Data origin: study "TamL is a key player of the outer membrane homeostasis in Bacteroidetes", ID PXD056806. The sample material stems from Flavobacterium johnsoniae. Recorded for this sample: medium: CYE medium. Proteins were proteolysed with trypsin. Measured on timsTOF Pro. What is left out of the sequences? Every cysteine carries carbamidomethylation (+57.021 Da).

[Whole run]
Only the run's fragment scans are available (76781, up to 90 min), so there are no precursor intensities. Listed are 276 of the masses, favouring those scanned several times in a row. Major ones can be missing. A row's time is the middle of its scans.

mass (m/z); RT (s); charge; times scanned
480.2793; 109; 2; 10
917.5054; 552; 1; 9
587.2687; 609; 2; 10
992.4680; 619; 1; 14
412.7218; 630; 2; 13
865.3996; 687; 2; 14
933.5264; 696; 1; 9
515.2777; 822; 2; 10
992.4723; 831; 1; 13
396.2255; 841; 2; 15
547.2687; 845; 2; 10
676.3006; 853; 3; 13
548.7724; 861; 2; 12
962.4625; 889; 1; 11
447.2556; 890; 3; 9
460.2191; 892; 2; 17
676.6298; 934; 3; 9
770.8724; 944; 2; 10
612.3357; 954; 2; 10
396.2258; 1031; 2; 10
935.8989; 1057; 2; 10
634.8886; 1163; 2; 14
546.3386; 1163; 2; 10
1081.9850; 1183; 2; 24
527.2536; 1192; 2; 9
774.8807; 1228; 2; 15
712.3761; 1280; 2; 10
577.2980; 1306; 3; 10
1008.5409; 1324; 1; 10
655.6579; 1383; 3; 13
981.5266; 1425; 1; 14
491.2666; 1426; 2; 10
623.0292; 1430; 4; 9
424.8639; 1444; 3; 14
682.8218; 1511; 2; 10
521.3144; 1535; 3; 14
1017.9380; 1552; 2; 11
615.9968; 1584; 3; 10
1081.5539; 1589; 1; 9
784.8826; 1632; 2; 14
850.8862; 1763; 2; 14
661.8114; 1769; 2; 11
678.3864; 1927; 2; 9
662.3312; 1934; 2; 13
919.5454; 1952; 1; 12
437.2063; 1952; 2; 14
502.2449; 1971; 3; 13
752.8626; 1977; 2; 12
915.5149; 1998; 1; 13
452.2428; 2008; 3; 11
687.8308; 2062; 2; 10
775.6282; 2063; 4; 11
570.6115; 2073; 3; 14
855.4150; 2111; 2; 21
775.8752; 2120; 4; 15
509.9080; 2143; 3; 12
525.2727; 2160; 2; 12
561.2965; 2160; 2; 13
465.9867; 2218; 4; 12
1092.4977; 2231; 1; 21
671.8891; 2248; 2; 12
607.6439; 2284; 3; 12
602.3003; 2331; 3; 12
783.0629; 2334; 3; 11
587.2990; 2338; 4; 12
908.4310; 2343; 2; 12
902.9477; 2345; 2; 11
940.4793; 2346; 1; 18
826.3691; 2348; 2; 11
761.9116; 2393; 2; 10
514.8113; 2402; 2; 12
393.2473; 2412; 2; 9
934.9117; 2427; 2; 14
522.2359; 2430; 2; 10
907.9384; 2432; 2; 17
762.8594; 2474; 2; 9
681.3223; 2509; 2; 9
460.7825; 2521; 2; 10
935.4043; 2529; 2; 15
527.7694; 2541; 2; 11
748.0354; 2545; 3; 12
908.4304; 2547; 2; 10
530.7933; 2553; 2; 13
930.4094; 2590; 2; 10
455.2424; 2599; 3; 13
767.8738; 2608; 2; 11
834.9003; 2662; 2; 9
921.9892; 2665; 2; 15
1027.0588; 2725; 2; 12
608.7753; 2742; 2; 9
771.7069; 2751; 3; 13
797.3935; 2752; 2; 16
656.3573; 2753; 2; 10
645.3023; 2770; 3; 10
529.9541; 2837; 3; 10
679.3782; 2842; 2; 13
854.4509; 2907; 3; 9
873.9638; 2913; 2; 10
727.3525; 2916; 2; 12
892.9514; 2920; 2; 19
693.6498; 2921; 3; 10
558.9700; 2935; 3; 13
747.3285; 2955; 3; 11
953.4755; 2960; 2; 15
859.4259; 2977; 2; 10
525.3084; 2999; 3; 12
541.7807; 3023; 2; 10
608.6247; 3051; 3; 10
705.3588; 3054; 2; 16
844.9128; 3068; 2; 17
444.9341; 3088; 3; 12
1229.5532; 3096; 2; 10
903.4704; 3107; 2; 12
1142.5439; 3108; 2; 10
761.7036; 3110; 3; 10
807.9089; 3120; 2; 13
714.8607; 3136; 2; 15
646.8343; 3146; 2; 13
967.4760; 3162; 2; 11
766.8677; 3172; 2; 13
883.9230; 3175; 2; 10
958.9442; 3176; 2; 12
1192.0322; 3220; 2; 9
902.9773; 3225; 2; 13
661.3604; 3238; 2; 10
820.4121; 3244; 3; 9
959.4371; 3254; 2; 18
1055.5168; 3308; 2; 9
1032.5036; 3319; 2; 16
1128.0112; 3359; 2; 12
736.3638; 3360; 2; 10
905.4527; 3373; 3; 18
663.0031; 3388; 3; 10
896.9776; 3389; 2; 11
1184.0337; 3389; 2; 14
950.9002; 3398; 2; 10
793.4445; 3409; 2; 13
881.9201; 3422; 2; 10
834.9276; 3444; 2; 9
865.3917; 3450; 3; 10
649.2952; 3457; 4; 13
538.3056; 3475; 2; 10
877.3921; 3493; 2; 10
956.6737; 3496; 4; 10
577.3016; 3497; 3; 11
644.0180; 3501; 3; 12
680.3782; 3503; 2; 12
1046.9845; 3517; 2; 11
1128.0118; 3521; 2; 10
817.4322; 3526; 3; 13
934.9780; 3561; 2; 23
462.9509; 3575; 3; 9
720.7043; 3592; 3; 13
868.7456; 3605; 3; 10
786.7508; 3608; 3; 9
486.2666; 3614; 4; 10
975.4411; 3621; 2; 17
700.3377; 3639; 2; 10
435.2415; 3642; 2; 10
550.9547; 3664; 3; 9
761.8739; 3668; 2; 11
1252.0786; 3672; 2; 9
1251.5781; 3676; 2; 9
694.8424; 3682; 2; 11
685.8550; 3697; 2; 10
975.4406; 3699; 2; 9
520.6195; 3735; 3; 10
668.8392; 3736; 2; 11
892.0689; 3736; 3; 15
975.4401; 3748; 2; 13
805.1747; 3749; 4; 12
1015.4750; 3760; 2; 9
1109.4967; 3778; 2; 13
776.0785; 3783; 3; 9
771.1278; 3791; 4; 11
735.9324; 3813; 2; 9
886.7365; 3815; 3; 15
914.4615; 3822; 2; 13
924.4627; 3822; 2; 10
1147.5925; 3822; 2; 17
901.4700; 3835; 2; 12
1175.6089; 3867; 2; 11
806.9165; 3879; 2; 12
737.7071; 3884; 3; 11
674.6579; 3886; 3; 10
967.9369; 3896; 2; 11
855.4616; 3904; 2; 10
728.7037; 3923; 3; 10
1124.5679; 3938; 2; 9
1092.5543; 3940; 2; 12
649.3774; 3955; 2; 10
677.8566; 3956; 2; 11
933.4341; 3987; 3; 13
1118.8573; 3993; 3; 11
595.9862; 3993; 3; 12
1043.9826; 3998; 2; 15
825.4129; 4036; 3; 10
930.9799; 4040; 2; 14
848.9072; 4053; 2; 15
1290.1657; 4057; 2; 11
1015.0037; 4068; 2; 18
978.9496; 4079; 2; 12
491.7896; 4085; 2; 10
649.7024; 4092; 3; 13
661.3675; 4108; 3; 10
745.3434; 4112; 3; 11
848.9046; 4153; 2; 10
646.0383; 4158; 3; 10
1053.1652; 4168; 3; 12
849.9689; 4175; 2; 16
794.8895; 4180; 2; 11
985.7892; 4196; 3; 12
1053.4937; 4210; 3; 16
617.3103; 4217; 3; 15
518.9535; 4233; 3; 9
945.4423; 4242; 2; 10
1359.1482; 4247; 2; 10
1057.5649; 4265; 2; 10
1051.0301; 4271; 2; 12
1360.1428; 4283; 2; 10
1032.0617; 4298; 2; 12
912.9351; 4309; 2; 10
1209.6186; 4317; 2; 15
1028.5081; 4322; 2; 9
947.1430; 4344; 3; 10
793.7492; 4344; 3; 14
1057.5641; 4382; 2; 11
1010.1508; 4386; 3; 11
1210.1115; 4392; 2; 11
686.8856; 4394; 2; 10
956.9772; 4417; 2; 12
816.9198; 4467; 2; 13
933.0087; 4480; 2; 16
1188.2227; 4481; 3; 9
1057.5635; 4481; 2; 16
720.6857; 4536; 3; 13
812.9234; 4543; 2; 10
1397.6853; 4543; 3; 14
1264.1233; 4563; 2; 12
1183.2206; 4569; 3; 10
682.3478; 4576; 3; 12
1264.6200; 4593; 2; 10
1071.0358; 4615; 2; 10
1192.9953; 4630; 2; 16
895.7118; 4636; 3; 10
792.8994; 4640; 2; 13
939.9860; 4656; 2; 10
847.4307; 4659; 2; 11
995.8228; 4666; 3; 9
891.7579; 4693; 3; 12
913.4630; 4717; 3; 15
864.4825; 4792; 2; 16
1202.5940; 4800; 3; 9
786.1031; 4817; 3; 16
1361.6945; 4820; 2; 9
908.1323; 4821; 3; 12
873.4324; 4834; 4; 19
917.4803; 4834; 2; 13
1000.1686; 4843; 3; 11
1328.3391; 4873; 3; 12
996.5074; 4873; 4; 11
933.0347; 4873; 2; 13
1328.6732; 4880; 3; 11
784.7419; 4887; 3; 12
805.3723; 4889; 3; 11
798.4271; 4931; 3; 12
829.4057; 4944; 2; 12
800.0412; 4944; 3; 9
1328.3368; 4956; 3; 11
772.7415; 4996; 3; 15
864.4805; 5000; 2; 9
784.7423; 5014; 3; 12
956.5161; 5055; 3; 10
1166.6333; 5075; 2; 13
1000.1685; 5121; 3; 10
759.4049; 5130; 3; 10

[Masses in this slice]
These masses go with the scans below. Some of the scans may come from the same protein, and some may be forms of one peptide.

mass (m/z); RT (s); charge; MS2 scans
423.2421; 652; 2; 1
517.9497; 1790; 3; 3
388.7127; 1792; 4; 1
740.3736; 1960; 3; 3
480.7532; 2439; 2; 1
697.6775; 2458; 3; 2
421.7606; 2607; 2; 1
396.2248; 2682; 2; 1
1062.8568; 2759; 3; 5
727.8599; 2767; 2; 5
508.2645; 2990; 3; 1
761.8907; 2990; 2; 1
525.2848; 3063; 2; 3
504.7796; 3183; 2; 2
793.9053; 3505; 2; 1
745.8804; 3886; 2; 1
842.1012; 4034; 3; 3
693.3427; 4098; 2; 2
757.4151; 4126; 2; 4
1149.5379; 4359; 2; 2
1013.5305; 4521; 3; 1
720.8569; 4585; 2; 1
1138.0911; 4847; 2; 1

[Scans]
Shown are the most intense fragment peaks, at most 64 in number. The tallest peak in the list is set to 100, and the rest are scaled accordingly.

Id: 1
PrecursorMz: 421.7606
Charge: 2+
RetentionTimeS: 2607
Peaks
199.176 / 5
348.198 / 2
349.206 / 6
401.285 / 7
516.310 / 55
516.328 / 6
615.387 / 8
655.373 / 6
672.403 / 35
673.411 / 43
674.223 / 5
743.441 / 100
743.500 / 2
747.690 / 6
Peaks accounted for: 401.285 = y(3), 516.310 = y(4), 615.387 = y(5), 672.403 = y(6), 743.441 = y(7), 655.373 = y(6)-NH3
Interpretation: VAGVDIIR, 0.99

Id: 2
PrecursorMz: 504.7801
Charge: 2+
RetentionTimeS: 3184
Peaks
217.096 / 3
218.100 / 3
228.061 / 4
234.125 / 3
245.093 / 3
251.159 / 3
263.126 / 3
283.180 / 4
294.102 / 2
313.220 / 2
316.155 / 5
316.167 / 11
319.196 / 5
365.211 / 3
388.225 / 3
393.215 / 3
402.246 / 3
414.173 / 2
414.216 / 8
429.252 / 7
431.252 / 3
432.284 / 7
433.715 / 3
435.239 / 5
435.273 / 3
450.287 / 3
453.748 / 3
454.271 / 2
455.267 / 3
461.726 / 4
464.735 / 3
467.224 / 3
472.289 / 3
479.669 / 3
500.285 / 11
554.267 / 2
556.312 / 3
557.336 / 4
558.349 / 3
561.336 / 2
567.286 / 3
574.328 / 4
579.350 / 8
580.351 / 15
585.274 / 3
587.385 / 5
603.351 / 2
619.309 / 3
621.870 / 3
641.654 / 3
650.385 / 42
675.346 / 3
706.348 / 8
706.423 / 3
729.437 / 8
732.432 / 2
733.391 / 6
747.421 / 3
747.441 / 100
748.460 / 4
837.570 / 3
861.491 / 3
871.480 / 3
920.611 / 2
Peaks accounted for: 319.196 = y(3), 432.284 = y(4), 579.350 = y(5), 650.385 = y(6), 747.441 = y(7), 861.491 = y(8), 431.252 = y(8)++, 561.336 = y(5)-H2O, 729.437 = y(7)-H2O, 365.211 = y(7)-H2O++, 245.093 = b(2)-NH3, 234.125 = a(2), 316.167 = internal-PAF, 429.252 = internal-PAFI, 500.285 = internal-PAFIA
Interpretation: FNPAFIATK, 0.99

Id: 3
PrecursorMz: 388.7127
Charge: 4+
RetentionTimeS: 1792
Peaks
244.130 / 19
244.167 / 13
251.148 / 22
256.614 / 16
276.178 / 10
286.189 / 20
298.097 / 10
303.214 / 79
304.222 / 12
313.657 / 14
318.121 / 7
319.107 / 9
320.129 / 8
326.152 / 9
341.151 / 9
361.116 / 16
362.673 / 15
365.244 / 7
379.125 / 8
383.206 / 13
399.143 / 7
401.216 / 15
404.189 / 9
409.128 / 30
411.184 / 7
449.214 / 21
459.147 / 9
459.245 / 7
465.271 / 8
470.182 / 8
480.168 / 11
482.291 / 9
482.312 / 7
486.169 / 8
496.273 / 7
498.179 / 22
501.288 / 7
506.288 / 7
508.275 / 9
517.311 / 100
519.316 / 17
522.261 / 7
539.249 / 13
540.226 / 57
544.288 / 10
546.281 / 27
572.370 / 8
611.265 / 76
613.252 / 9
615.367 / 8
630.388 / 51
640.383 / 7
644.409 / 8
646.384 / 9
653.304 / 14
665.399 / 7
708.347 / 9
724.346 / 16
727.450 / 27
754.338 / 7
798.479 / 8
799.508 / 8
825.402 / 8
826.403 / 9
Peaks accounted for: 303.214 = y(2), 517.311 = y(4), 630.388 = y(5), 727.450 = y(6), 798.479 = y(7), 544.288 = y(9)++, 825.402 = b(7), 286.189 = y(2)-NH3, 401.216 = y(3)-NH3, 404.189 = b(7)-H2O++, 361.116 = internal-CEA, 411.184 = internal-IHC, 498.179 = internal-HCEA, 540.226 = internal-IHCE
Interpretation: TIIHCEAPLVDKR, 0.99

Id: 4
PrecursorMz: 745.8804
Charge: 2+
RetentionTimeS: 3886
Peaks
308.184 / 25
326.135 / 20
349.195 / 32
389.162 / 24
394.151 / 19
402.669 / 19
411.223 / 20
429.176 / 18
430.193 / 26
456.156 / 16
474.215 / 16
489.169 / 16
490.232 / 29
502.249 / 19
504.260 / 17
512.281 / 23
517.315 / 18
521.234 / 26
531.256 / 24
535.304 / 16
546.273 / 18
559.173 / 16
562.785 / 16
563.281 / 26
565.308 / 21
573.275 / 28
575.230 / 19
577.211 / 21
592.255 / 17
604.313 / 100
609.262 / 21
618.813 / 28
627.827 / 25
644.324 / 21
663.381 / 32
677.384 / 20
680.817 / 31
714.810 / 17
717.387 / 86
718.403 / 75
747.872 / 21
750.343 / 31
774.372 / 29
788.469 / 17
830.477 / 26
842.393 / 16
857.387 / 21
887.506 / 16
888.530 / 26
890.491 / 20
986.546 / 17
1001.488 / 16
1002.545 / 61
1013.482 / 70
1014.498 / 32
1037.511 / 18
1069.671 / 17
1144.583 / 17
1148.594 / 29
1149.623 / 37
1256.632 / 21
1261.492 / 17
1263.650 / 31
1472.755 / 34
Peaks accounted for: 604.313 = y(5), 717.387 = y(6), 830.477 = y(7), 887.506 = y(8), 1148.594 = y(10), 1263.650 = y(11), 490.232 = b(4), 774.372 = b(7), 680.817 = y(12)-NH3++, 326.135 = b(3)-NH3, 430.193 = internal-TVND
Interpretation: INDFNGILTVNDR, 0.99

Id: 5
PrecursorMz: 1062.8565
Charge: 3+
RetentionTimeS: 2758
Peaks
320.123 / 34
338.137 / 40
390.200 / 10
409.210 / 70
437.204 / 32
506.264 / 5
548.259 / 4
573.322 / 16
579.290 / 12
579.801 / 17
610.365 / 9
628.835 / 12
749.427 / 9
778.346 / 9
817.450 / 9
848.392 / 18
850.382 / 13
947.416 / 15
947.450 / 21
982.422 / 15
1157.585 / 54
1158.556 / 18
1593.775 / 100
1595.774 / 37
Peaks accounted for: -
Interpretation: unknown

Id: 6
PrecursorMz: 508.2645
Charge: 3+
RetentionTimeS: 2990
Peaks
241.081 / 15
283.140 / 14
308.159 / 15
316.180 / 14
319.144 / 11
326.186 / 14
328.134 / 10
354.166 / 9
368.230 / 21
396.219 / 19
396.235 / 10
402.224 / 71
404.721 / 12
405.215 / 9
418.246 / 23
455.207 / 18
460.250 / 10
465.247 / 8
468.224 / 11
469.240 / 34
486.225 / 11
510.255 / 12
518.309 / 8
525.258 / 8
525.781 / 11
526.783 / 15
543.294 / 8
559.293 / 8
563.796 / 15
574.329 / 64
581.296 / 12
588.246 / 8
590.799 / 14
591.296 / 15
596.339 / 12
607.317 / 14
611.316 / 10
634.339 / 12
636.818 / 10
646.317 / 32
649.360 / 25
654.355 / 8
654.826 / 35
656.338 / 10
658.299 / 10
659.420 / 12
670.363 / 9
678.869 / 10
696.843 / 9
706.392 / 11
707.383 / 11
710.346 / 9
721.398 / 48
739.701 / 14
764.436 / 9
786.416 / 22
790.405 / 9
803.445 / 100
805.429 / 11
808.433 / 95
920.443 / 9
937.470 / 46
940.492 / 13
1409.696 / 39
Peaks accounted for: 418.246 = y(3), 574.329 = y(5), 721.398 = y(6), 808.433 = y(7), 404.721 = y(7)++, 937.470 = y(8), 469.240 = y(8)++, 525.781 = y(9)++, 654.826 = y(11)++, 1409.696 = y(12), 920.443 = y(8)-NH3, 581.296 = y(10)-H2O++, 646.317 = y(11)-NH3++, 696.843 = y(12)-NH3++, 455.207 = b(4)-H2O
Interpretation: LTEELESFGVKDR, 0.99

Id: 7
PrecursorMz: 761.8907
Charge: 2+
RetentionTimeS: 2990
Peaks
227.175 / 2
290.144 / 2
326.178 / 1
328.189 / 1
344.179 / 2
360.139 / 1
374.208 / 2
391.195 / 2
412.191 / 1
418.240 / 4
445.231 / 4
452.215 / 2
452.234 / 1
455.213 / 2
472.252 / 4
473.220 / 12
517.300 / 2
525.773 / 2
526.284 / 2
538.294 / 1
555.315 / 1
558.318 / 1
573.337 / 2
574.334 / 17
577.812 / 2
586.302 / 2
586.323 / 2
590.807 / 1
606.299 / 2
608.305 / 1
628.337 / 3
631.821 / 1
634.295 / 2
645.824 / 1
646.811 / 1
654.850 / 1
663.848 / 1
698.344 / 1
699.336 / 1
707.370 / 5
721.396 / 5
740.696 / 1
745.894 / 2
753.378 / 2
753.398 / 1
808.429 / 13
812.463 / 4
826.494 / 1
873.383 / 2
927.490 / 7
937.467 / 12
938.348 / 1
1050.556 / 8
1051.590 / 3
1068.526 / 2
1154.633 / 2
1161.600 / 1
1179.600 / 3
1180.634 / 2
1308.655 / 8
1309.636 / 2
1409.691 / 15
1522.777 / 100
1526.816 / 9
The same neutral mass as scan 6, in a different charge state and at about the same time. The peaks in common include scan 6's y(3), y(5), y(6), y(7), y(8), y(9)++ and y(12).
Peaks accounted for: 290.144 = y(2), 418.240 = y(3), 517.300 = y(4), 574.334 = y(5), 721.396 = y(6), 808.429 = y(7), 937.467 = y(8), 1050.556 = y(9), 525.773 = y(9)++, 1179.600 = y(10), 1308.655 = y(11), 1409.691 = y(12), 344.179 = b(3), 473.220 = b(4), 586.302 = b(5), 1161.600 = y(10)-H2O, 645.824 = y(11)-H2O++, 455.213 = b(4)-H2O, 608.305 = b(11)-H2O++, 753.378 = precursor-NH3++, 1522.777 = precursor, 360.139 = internal-TEE, 391.195 = internal-SFGV
Interpretation: LTEELESFGVKDR, 0.99

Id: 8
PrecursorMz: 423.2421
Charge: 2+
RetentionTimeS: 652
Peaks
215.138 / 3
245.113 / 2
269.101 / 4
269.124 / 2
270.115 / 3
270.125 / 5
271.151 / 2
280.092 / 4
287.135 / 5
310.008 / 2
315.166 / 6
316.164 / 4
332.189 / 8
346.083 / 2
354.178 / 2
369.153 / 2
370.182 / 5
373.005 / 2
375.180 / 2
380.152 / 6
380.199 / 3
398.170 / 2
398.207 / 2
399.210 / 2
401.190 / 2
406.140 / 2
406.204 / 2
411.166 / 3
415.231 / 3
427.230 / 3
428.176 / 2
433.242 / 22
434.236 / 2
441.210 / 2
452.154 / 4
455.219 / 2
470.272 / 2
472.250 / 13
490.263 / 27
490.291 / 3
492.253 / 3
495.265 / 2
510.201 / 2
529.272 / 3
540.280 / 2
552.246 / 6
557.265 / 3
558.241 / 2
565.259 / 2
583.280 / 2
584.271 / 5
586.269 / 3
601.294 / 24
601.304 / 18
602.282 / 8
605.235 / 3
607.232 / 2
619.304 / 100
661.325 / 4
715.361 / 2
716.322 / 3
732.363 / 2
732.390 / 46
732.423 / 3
Peaks accounted for: 433.242 = y(4), 490.263 = y(5), 619.304 = y(6), 732.390 = y(7), 315.166 = y(3)-NH3, 415.231 = y(4)-H2O, 472.250 = y(5)-H2O, 601.294 = y(6)-H2O, 602.282 = y(6)-NH3, 715.361 = y(7)-NH3, 269.124 = internal-GTQ-H2O, 287.135 = internal-GTQ
Interpretation: LLEGTQGK, 0.99

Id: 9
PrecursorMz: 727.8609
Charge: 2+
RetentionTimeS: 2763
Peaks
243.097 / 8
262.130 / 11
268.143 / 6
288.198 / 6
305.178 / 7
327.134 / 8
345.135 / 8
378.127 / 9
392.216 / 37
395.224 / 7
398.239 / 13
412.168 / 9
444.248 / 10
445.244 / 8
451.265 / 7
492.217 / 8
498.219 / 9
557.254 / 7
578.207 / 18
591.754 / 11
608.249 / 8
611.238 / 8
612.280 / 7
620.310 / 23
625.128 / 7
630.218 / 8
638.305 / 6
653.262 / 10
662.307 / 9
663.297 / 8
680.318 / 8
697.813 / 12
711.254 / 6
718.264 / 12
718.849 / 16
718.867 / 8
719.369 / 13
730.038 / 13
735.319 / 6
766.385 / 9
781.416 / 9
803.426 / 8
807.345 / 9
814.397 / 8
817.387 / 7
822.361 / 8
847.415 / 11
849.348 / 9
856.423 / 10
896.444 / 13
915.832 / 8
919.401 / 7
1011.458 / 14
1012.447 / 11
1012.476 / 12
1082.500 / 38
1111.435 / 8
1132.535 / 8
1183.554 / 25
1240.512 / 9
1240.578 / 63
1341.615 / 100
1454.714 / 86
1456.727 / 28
Peaks accounted for: 305.178 = y(3), 392.216 = y(4), 781.416 = y(7), 896.444 = y(8), 1011.458 = y(9), 1082.500 = y(10), 1183.554 = y(11), 1240.578 = y(12), 1341.615 = y(13), 444.248 = b(5), 612.280 = y(12)-NH3++, 662.307 = y(13)-H2O++, 1132.535 = b(11)-H2O, 718.849 = precursor-H2O++, 1454.714 = precursor
Interpretation: ITGTADDFEISTGK, 0.90

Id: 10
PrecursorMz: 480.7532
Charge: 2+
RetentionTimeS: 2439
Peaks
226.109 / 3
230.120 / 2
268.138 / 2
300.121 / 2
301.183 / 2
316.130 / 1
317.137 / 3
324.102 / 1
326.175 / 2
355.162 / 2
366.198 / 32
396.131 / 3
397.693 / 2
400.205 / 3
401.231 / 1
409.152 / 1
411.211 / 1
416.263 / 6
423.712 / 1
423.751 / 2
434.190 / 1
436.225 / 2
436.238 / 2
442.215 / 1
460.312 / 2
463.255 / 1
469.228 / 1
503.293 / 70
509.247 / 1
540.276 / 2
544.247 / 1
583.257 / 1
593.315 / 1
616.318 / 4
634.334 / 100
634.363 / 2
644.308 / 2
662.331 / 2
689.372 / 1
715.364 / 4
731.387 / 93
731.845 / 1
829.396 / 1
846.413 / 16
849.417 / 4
Peaks accounted for: -
Interpretation: unassigned
Several fragments fit a peptide of similar m/z: LDPMSLQR (2+, m/z 480.25): 416.263 = y(3), 503.293 = y(4), 544.247 = b(5), 634.334 = y(5), 731.387 = y(6), 846.413 = y(7)

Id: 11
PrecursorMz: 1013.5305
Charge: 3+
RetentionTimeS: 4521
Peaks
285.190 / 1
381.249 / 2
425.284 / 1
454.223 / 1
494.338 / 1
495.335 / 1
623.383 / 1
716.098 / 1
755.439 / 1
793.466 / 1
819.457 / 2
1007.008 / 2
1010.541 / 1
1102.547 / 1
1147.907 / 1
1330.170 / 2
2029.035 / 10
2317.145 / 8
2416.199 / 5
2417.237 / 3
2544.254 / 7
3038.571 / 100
Peaks accounted for: 2029.035 = y(20), 2317.145 = y(23), 2416.199 = y(24), 381.249 = b(4), 494.338 = b(5), 623.383 = b(6), 1010.541 = b(10), 819.457 = b(8)-NH3, 3038.571 = precursor
Interpretation: GPLLLEVNSSPGLEGIEGATNKDVAGEMIK, 0.60

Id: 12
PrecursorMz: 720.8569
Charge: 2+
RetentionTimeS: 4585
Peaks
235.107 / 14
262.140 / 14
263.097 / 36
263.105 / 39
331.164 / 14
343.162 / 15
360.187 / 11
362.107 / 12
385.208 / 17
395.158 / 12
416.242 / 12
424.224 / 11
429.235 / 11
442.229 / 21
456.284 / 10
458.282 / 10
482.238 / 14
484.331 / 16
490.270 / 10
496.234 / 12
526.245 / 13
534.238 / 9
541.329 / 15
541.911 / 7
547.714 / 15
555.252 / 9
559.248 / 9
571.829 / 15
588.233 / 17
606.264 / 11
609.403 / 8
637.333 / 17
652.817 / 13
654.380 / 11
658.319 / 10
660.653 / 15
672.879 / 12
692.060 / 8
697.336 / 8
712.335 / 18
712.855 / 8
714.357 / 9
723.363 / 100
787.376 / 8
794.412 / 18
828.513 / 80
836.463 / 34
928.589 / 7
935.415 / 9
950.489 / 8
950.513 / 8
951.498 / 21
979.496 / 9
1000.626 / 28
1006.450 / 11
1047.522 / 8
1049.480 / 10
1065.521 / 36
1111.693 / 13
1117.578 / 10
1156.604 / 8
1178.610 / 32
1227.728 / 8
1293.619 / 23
Peaks accounted for: 262.140 = y(2), 723.363 = y(6), 836.463 = y(7), 950.489 = y(8), 1065.521 = y(9), 1178.610 = y(10), 1293.619 = y(11), 263.105 = b(2), 1047.522 = y(9)-H2O, 588.233 = b(5)-NH3, 787.376 = b(7)-H2O, 935.415 = b(8)-NH3, 235.107 = a(2), 712.335 = precursor-NH3++, 343.162 = internal-LDN
Interpretation: FDLDNLSFNLDK, 0.99

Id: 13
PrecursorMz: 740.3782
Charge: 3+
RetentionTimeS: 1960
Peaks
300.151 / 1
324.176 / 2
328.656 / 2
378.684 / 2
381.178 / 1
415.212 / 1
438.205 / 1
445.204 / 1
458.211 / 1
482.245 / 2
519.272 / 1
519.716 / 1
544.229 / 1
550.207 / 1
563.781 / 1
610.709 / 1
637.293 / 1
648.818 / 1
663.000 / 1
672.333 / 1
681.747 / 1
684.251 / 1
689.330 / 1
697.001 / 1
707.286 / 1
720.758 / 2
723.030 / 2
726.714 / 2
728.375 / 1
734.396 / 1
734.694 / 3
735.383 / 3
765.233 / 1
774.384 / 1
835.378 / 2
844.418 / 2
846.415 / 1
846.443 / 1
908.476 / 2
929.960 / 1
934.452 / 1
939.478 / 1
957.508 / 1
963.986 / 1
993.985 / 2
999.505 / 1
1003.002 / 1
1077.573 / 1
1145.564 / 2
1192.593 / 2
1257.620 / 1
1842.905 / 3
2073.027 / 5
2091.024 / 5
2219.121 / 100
Peaks accounted for: 519.272 = y(5), 835.378 = y(8), 482.245 = y(9)++, 774.384 = y(15)++, 2091.024 = y(20), 672.333 = b(6), 844.418 = b(8), 957.508 = b(9), 1842.905 = b(18), 2073.027 = b(20), 929.960 = y(18)-NH3++, 993.985 = y(19)-NH3++, 378.684 = b(7)-NH3++, 939.478 = b(9)-H2O, 563.781 = b(11)-NH3++, 963.986 = b(19)-NH3++, 734.694 = precursor-NH3+++, 2219.121 = precursor
Interpretation: KSQEAQTALADLKDNSAATEK, 0.90

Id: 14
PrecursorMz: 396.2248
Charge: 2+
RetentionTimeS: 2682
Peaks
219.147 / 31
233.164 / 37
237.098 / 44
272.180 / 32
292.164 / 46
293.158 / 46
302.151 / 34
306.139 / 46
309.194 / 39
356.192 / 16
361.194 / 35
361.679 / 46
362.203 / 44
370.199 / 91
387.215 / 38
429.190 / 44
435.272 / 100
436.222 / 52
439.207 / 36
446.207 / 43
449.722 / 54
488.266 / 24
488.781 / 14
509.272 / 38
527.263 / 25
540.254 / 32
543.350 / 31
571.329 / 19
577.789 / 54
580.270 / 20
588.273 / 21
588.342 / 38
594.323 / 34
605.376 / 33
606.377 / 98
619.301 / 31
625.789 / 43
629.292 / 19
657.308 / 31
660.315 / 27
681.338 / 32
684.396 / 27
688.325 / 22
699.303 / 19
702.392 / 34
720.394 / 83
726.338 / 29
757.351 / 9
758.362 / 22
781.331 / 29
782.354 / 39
Peaks accounted for: 435.272 = y(3), 605.376 = y(5), 720.394 = y(6), 588.342 = y(5)-NH3, 702.392 = y(6)-H2O, 387.215 = precursor-H2O++
Interpretation: ADGIFLR, 0.45

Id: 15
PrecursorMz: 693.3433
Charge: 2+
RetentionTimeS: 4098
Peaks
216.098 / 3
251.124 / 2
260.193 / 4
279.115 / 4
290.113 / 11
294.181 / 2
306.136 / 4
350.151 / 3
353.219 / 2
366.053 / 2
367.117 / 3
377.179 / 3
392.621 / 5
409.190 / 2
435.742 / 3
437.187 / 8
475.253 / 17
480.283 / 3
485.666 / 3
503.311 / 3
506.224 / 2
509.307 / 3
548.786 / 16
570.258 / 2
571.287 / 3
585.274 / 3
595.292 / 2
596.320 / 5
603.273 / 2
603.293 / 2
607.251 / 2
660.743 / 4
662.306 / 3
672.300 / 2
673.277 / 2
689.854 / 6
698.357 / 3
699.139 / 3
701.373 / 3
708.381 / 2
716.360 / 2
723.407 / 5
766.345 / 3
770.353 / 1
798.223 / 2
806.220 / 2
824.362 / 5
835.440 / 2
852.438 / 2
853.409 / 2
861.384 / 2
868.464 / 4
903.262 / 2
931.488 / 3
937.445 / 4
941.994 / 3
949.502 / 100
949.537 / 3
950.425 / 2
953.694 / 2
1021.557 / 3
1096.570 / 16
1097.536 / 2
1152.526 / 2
Peaks accounted for: 723.407 = y(6), 852.438 = y(7), 949.502 = y(8), 475.253 = y(8)++, 1096.570 = y(9), 548.786 = y(9)++, 290.113 = b(3), 437.187 = b(4), 1152.526 = b(10), 931.488 = y(8)-H2O, 409.190 = a(4), 279.115 = internal-MF, 350.151 = internal-AMF, 377.179 = internal-TFQ, 506.224 = internal-ETFQ, 603.273 = internal-PETFQ, 716.360 = internal-PETFQI
Interpretation: SAMFPETFQISK, 0.90

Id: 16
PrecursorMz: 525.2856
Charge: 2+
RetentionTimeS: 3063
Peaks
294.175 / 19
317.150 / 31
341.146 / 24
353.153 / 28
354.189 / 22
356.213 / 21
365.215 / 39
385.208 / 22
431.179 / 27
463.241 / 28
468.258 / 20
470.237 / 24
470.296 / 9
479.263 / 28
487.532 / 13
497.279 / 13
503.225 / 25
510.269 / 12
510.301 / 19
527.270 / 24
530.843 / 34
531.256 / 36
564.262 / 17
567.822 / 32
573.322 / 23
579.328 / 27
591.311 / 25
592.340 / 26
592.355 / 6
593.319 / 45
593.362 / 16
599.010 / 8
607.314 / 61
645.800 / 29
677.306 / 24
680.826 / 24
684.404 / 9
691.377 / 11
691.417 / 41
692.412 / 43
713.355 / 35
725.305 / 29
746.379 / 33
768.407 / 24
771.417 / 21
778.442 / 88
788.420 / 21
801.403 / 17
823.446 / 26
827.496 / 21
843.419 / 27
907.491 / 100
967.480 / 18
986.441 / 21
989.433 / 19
Peaks accounted for: 294.175 = y(2), 365.215 = y(3), 479.263 = y(4), 592.340 = y(5), 691.417 = y(6), 778.442 = y(7), 907.491 = y(8), 341.146 = b(4)-H2O
Interpretation: AAESVINAFK, 0.99

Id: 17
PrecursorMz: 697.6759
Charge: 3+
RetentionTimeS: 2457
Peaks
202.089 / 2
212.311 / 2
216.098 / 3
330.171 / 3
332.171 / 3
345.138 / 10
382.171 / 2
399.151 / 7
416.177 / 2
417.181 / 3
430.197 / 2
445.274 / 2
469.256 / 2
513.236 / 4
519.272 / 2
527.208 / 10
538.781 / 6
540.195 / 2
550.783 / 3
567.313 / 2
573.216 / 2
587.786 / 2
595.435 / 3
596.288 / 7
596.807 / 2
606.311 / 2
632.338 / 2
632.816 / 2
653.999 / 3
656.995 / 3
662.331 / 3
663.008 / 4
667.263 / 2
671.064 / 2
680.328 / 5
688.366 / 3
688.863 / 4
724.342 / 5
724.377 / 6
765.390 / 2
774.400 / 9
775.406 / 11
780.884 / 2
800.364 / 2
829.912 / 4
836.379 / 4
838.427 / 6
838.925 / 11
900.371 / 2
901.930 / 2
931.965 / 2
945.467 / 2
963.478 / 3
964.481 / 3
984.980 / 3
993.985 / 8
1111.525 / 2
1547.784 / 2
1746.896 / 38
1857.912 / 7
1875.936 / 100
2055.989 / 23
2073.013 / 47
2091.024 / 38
Peaks accounted for: 519.272 = y(5), 606.311 = y(6), 963.478 = y(9), 538.781 = y(10)++, 596.288 = y(11)++, 688.366 = y(13)++, 1547.784 = y(15), 774.400 = y(15)++, 838.427 = y(16)++, 1746.896 = y(17), 1875.936 = y(18), 216.098 = b(2), 345.138 = b(3), 416.177 = b(4), 945.467 = y(9)-H2O, 587.786 = y(11)-NH3++, 765.390 = y(15)-H2O++, 829.912 = y(16)-NH3++, 1857.912 = y(18)-H2O, 993.985 = y(19)-NH3++, 399.151 = b(4)-NH3, 527.208 = b(5)-NH3, 1111.525 = b(11)-NH3, 2091.024 = precursor, 430.197 = internal-EAQT, 838.925 = y(16)++ M+1, 964.481 = y(9) M+1
Interpretation: SQEAQTALADLKDNSAATEK, 0.99

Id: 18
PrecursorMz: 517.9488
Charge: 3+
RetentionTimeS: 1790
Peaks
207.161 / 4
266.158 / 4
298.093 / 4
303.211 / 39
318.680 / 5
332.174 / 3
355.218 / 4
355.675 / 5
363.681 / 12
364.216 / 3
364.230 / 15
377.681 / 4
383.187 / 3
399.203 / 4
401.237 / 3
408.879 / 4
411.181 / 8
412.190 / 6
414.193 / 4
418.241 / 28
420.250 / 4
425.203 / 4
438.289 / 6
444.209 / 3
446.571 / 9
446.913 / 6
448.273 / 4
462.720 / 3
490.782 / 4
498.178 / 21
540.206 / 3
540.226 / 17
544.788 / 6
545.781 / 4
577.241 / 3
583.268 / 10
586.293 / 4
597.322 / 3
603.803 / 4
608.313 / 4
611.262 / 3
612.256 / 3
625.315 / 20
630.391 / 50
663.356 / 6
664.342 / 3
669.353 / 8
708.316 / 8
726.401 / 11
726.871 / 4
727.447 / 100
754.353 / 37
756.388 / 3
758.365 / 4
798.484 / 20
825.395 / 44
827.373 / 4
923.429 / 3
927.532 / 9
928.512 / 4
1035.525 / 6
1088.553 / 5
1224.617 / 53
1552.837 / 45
The same neutral mass as scan 3, in a different charge state and at about the same time. Shared peaks include that scan's b(7), y(2), y(5), y(6) and y(7).
Peaks accounted for: 303.211 = y(2), 418.241 = y(3), 630.391 = y(5), 727.447 = y(6), 364.230 = y(6)++, 798.484 = y(7), 927.532 = y(8), 1224.617 = y(10), 408.879 = y(10)+++, 669.353 = y(11)++, 446.571 = y(11)+++, 625.315 = b(5), 754.353 = b(6), 377.681 = b(6)++, 825.395 = b(7), 1035.525 = b(9), 355.218 = y(6)-H2O++, 603.803 = y(10)-H2O++, 597.322 = a(5), 411.181 = internal-IHC, 498.178 = internal-HCEA, 540.226 = internal-IHCE
Interpretation: TIIHCEAPLVDKR, 0.99

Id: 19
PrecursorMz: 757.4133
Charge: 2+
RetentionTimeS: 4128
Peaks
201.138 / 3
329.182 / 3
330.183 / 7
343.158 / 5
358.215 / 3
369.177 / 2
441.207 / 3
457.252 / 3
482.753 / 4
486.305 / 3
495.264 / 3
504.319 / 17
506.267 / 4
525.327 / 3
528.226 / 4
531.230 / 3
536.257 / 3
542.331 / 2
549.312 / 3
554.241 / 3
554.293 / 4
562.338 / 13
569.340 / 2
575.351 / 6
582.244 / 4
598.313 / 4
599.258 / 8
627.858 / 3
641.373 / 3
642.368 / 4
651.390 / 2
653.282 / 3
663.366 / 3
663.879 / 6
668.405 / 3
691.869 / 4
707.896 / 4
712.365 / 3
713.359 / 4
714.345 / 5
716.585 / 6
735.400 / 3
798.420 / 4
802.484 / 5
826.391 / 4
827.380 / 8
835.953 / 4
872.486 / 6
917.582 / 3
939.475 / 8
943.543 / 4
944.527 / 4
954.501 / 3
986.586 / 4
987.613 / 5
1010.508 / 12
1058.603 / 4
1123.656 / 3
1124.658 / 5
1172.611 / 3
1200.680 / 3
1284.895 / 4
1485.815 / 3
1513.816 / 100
Peaks accounted for: 504.319 = y(4), 575.351 = y(5), 802.484 = y(7), 986.586 = y(9), 1123.656 = y(10), 562.338 = y(10)++, 627.858 = y(11)++, 663.366 = y(12)++, 528.226 = b(5), 599.258 = b(6), 826.391 = b(8), 939.475 = b(9), 1010.508 = b(10), 554.293 = b(11)++, 486.305 = y(4)-H2O, 1513.816 = precursor, 358.215 = internal-PFI, 1124.658 = y(10) M+1
Interpretation: TSAMHAINIAPFIK, 0.99

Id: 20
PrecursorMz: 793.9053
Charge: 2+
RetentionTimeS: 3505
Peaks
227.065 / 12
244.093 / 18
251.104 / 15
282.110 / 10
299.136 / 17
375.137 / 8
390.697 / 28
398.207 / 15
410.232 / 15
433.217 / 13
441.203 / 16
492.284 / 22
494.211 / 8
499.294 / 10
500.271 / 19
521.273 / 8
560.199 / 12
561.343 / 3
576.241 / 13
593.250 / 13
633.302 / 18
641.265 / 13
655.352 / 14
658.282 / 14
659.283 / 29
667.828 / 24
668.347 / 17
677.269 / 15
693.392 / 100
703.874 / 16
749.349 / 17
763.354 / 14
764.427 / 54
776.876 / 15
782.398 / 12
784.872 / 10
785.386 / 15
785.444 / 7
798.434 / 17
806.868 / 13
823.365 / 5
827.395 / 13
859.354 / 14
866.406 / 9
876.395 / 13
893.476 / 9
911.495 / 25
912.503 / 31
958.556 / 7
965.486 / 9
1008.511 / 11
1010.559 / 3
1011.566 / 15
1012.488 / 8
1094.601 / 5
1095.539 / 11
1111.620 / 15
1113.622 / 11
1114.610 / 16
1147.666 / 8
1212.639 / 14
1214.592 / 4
Peaks accounted for: 499.294 = y(5), 693.392 = y(7), 764.427 = y(8), 911.495 = y(9), 1010.559 = y(10), 1111.620 = y(11), 1212.639 = y(12), 244.093 = b(2), 375.137 = b(3), 823.365 = b(7), 410.232 = y(4)-H2O, 893.476 = y(9)-H2O, 1094.601 = y(11)-NH3, 227.065 = b(2)-NH3, 560.199 = b(5)-NH3, 658.282 = b(6)-H2O, 659.283 = b(6)-NH3, 876.395 = b(8)-H2O, 785.386 = precursor-NH3++
Interpretation: NEMTTVFAPPAPSPK, 0.90

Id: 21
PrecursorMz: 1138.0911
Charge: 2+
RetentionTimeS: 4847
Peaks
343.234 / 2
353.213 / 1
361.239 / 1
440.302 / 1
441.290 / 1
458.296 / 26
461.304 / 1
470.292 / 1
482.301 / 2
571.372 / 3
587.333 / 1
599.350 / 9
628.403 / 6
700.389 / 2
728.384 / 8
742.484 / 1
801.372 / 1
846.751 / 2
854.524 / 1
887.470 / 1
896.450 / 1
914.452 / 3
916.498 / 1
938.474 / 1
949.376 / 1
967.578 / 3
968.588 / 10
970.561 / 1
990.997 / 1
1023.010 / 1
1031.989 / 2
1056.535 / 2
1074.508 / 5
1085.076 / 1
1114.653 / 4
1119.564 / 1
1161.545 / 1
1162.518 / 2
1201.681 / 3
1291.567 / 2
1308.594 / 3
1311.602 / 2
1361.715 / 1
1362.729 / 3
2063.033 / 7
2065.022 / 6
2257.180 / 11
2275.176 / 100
Peaks accounted for: 361.239 = y(3), 458.296 = y(4), 571.372 = y(5), 628.403 = y(6), 967.578 = y(9), 1114.653 = y(10), 1201.681 = y(11), 1361.715 = y(12), 2063.033 = y(18), 470.292 = b(5), 599.350 = b(6), 728.384 = b(7), 914.452 = b(8), 1074.508 = b(9), 1161.545 = b(10), 1308.594 = b(11), 343.234 = y(3)-H2O, 1023.010 = y(18)-H2O++, 896.450 = b(8)-H2O, 700.389 = a(7), 2275.176 = precursor
Interpretation: VILGSEEWCSFPELGIPTIK, 0.99

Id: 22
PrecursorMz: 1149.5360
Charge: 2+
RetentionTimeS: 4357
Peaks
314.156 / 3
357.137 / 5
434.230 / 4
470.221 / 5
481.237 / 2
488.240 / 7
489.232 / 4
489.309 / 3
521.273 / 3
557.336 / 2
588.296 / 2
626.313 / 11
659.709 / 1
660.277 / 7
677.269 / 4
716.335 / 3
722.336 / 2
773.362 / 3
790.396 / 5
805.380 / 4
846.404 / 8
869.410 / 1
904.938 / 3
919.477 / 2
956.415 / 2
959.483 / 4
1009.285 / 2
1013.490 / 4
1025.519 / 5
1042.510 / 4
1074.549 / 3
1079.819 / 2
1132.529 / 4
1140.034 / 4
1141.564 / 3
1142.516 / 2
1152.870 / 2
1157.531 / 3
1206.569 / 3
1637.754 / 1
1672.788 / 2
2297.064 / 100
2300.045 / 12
Peaks accounted for: -
Interpretation: no confident match

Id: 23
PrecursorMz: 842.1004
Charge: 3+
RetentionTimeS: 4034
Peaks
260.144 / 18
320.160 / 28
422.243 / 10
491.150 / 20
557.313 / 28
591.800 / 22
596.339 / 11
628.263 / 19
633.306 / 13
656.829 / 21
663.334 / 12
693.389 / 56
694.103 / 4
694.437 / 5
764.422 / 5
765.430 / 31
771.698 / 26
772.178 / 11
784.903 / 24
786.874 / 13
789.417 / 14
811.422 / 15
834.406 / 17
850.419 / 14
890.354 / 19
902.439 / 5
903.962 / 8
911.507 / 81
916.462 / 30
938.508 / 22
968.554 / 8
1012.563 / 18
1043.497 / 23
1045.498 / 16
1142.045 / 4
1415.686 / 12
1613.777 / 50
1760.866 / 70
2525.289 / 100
Relative to scan 20, this peptide measures about 937.48 Da heavier. The peaks in common include that scan's y(7), y(8) and y(9). Shifted by that mass: scan 20's b(7) to 1760.866 (b(14) here).
Peaks accounted for: 596.339 = y(6), 693.389 = y(7), 764.422 = y(8), 911.507 = y(9), 1142.045 = y(20)++, 663.334 = b(5), 938.508 = b(7), 656.829 = b(10)++, 1613.777 = b(13), 1760.866 = b(14), 916.462 = b(15)++, 784.903 = y(15)-H2O++
Interpretation: IKYEEFKNEMTTVFAPPAPSPK, 0.90

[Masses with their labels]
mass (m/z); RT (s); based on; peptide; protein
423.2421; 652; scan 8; LLEGTQGK; Probable alpha-L-glutamate ligase (A0A1M5PDZ4)
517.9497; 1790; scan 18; TIIHCEAPLVDKR; Probable alpha-L-glutamate ligase (A0A1M5PDZ4)
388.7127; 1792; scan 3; TIIHCEAPLVDKR; Probable alpha-L-glutamate ligase (A0A1M5PDZ4)
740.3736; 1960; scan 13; KSQEAQTALADLKDNSAATEK; Hypothetical lipoprotein (A5F9X2)
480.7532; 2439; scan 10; unassigned; -
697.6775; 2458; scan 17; SQEAQTALADLKDNSAATEK; Hypothetical lipoprotein (A5F9X2)
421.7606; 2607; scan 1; VAGVDIIR; Probable alpha-L-glutamate ligase (A0A1M5PDZ4)
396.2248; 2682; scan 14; ADGIFLR (only a guess); AsmA family protein (A5FF12), if the peptide is right
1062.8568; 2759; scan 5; unassigned; -
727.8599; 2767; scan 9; ITGTADDFEISTGK; AsmA family protein (A5FF12)
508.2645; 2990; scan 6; LTEELESFGVKDR; Na+/H+-dicarboxylate symporter (A0A1M5ID23)
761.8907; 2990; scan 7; LTEELESFGVKDR; Na+/H+-dicarboxylate symporter (A0A1M5ID23)
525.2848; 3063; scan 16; AAESVINAFK; Probable alpha-L-glutamate ligase (A0A1M5PDZ4)
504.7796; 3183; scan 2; FNPAFIATK; Predicted dehydrogenase (A0A1M5MCV3)
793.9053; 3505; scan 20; NEMTTVFAPPAPSPK; Hypothetical lipoprotein (A5F9X2)
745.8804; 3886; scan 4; INDFNGILTVNDR; AsmA family protein (A5FF12)
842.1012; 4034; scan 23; IKYEEFKNEMTTVFAPPAPSPK; Hypothetical lipoprotein (A5F9X2)
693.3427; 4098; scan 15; SAMFPETFQISK; AsmA family protein (A5FF12)
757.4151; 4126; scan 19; TSAMHAINIAPFIK; Probable alpha-L-glutamate ligase (A0A1M5PDZ4)
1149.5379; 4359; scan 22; unassigned; -
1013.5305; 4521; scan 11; GPLLLEVNSSPGLEGIEGATNKDVAGEMIK (uncertain); Probable alpha-L-glutamate ligase (A0A1M5PDZ4), if the peptide is right
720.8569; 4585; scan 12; FDLDNLSFNLDK; AsmA family protein (A5FF12)
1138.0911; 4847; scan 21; VILGSEEWCSFPELGIPTIK; Probable alpha-L-glutamate ligase (A0A1M5PDZ4)

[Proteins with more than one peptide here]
- Scans 1, 3, 8, 16, 18, 19 and 21: 6 peptides of Probable alpha-L-glutamate ligase (SAMN05444388_105330, A0A1M5PDZ4). These scans cover residues 6-25, 34-47, 66-78, 305-312, 322-331 and 407-414 of its 455 residues. Scan 11 may belong here too.
- Scans 4, 9, 12 and 15: 4 peptides of AsmA family protein (Fjoh_3185, A5FF12). These scans cover residues 355-366, 695-706, 837-849 and 1033-1046 of its 1090 residues. Scan 14 may belong here too.
- Scans 13, 17, 20 and 23: 4 peptides of Hypothetical lipoprotein (Fjoh_5000, A5F9X2). These scans cover residues 64-84 and 90-111 of its 219 residues.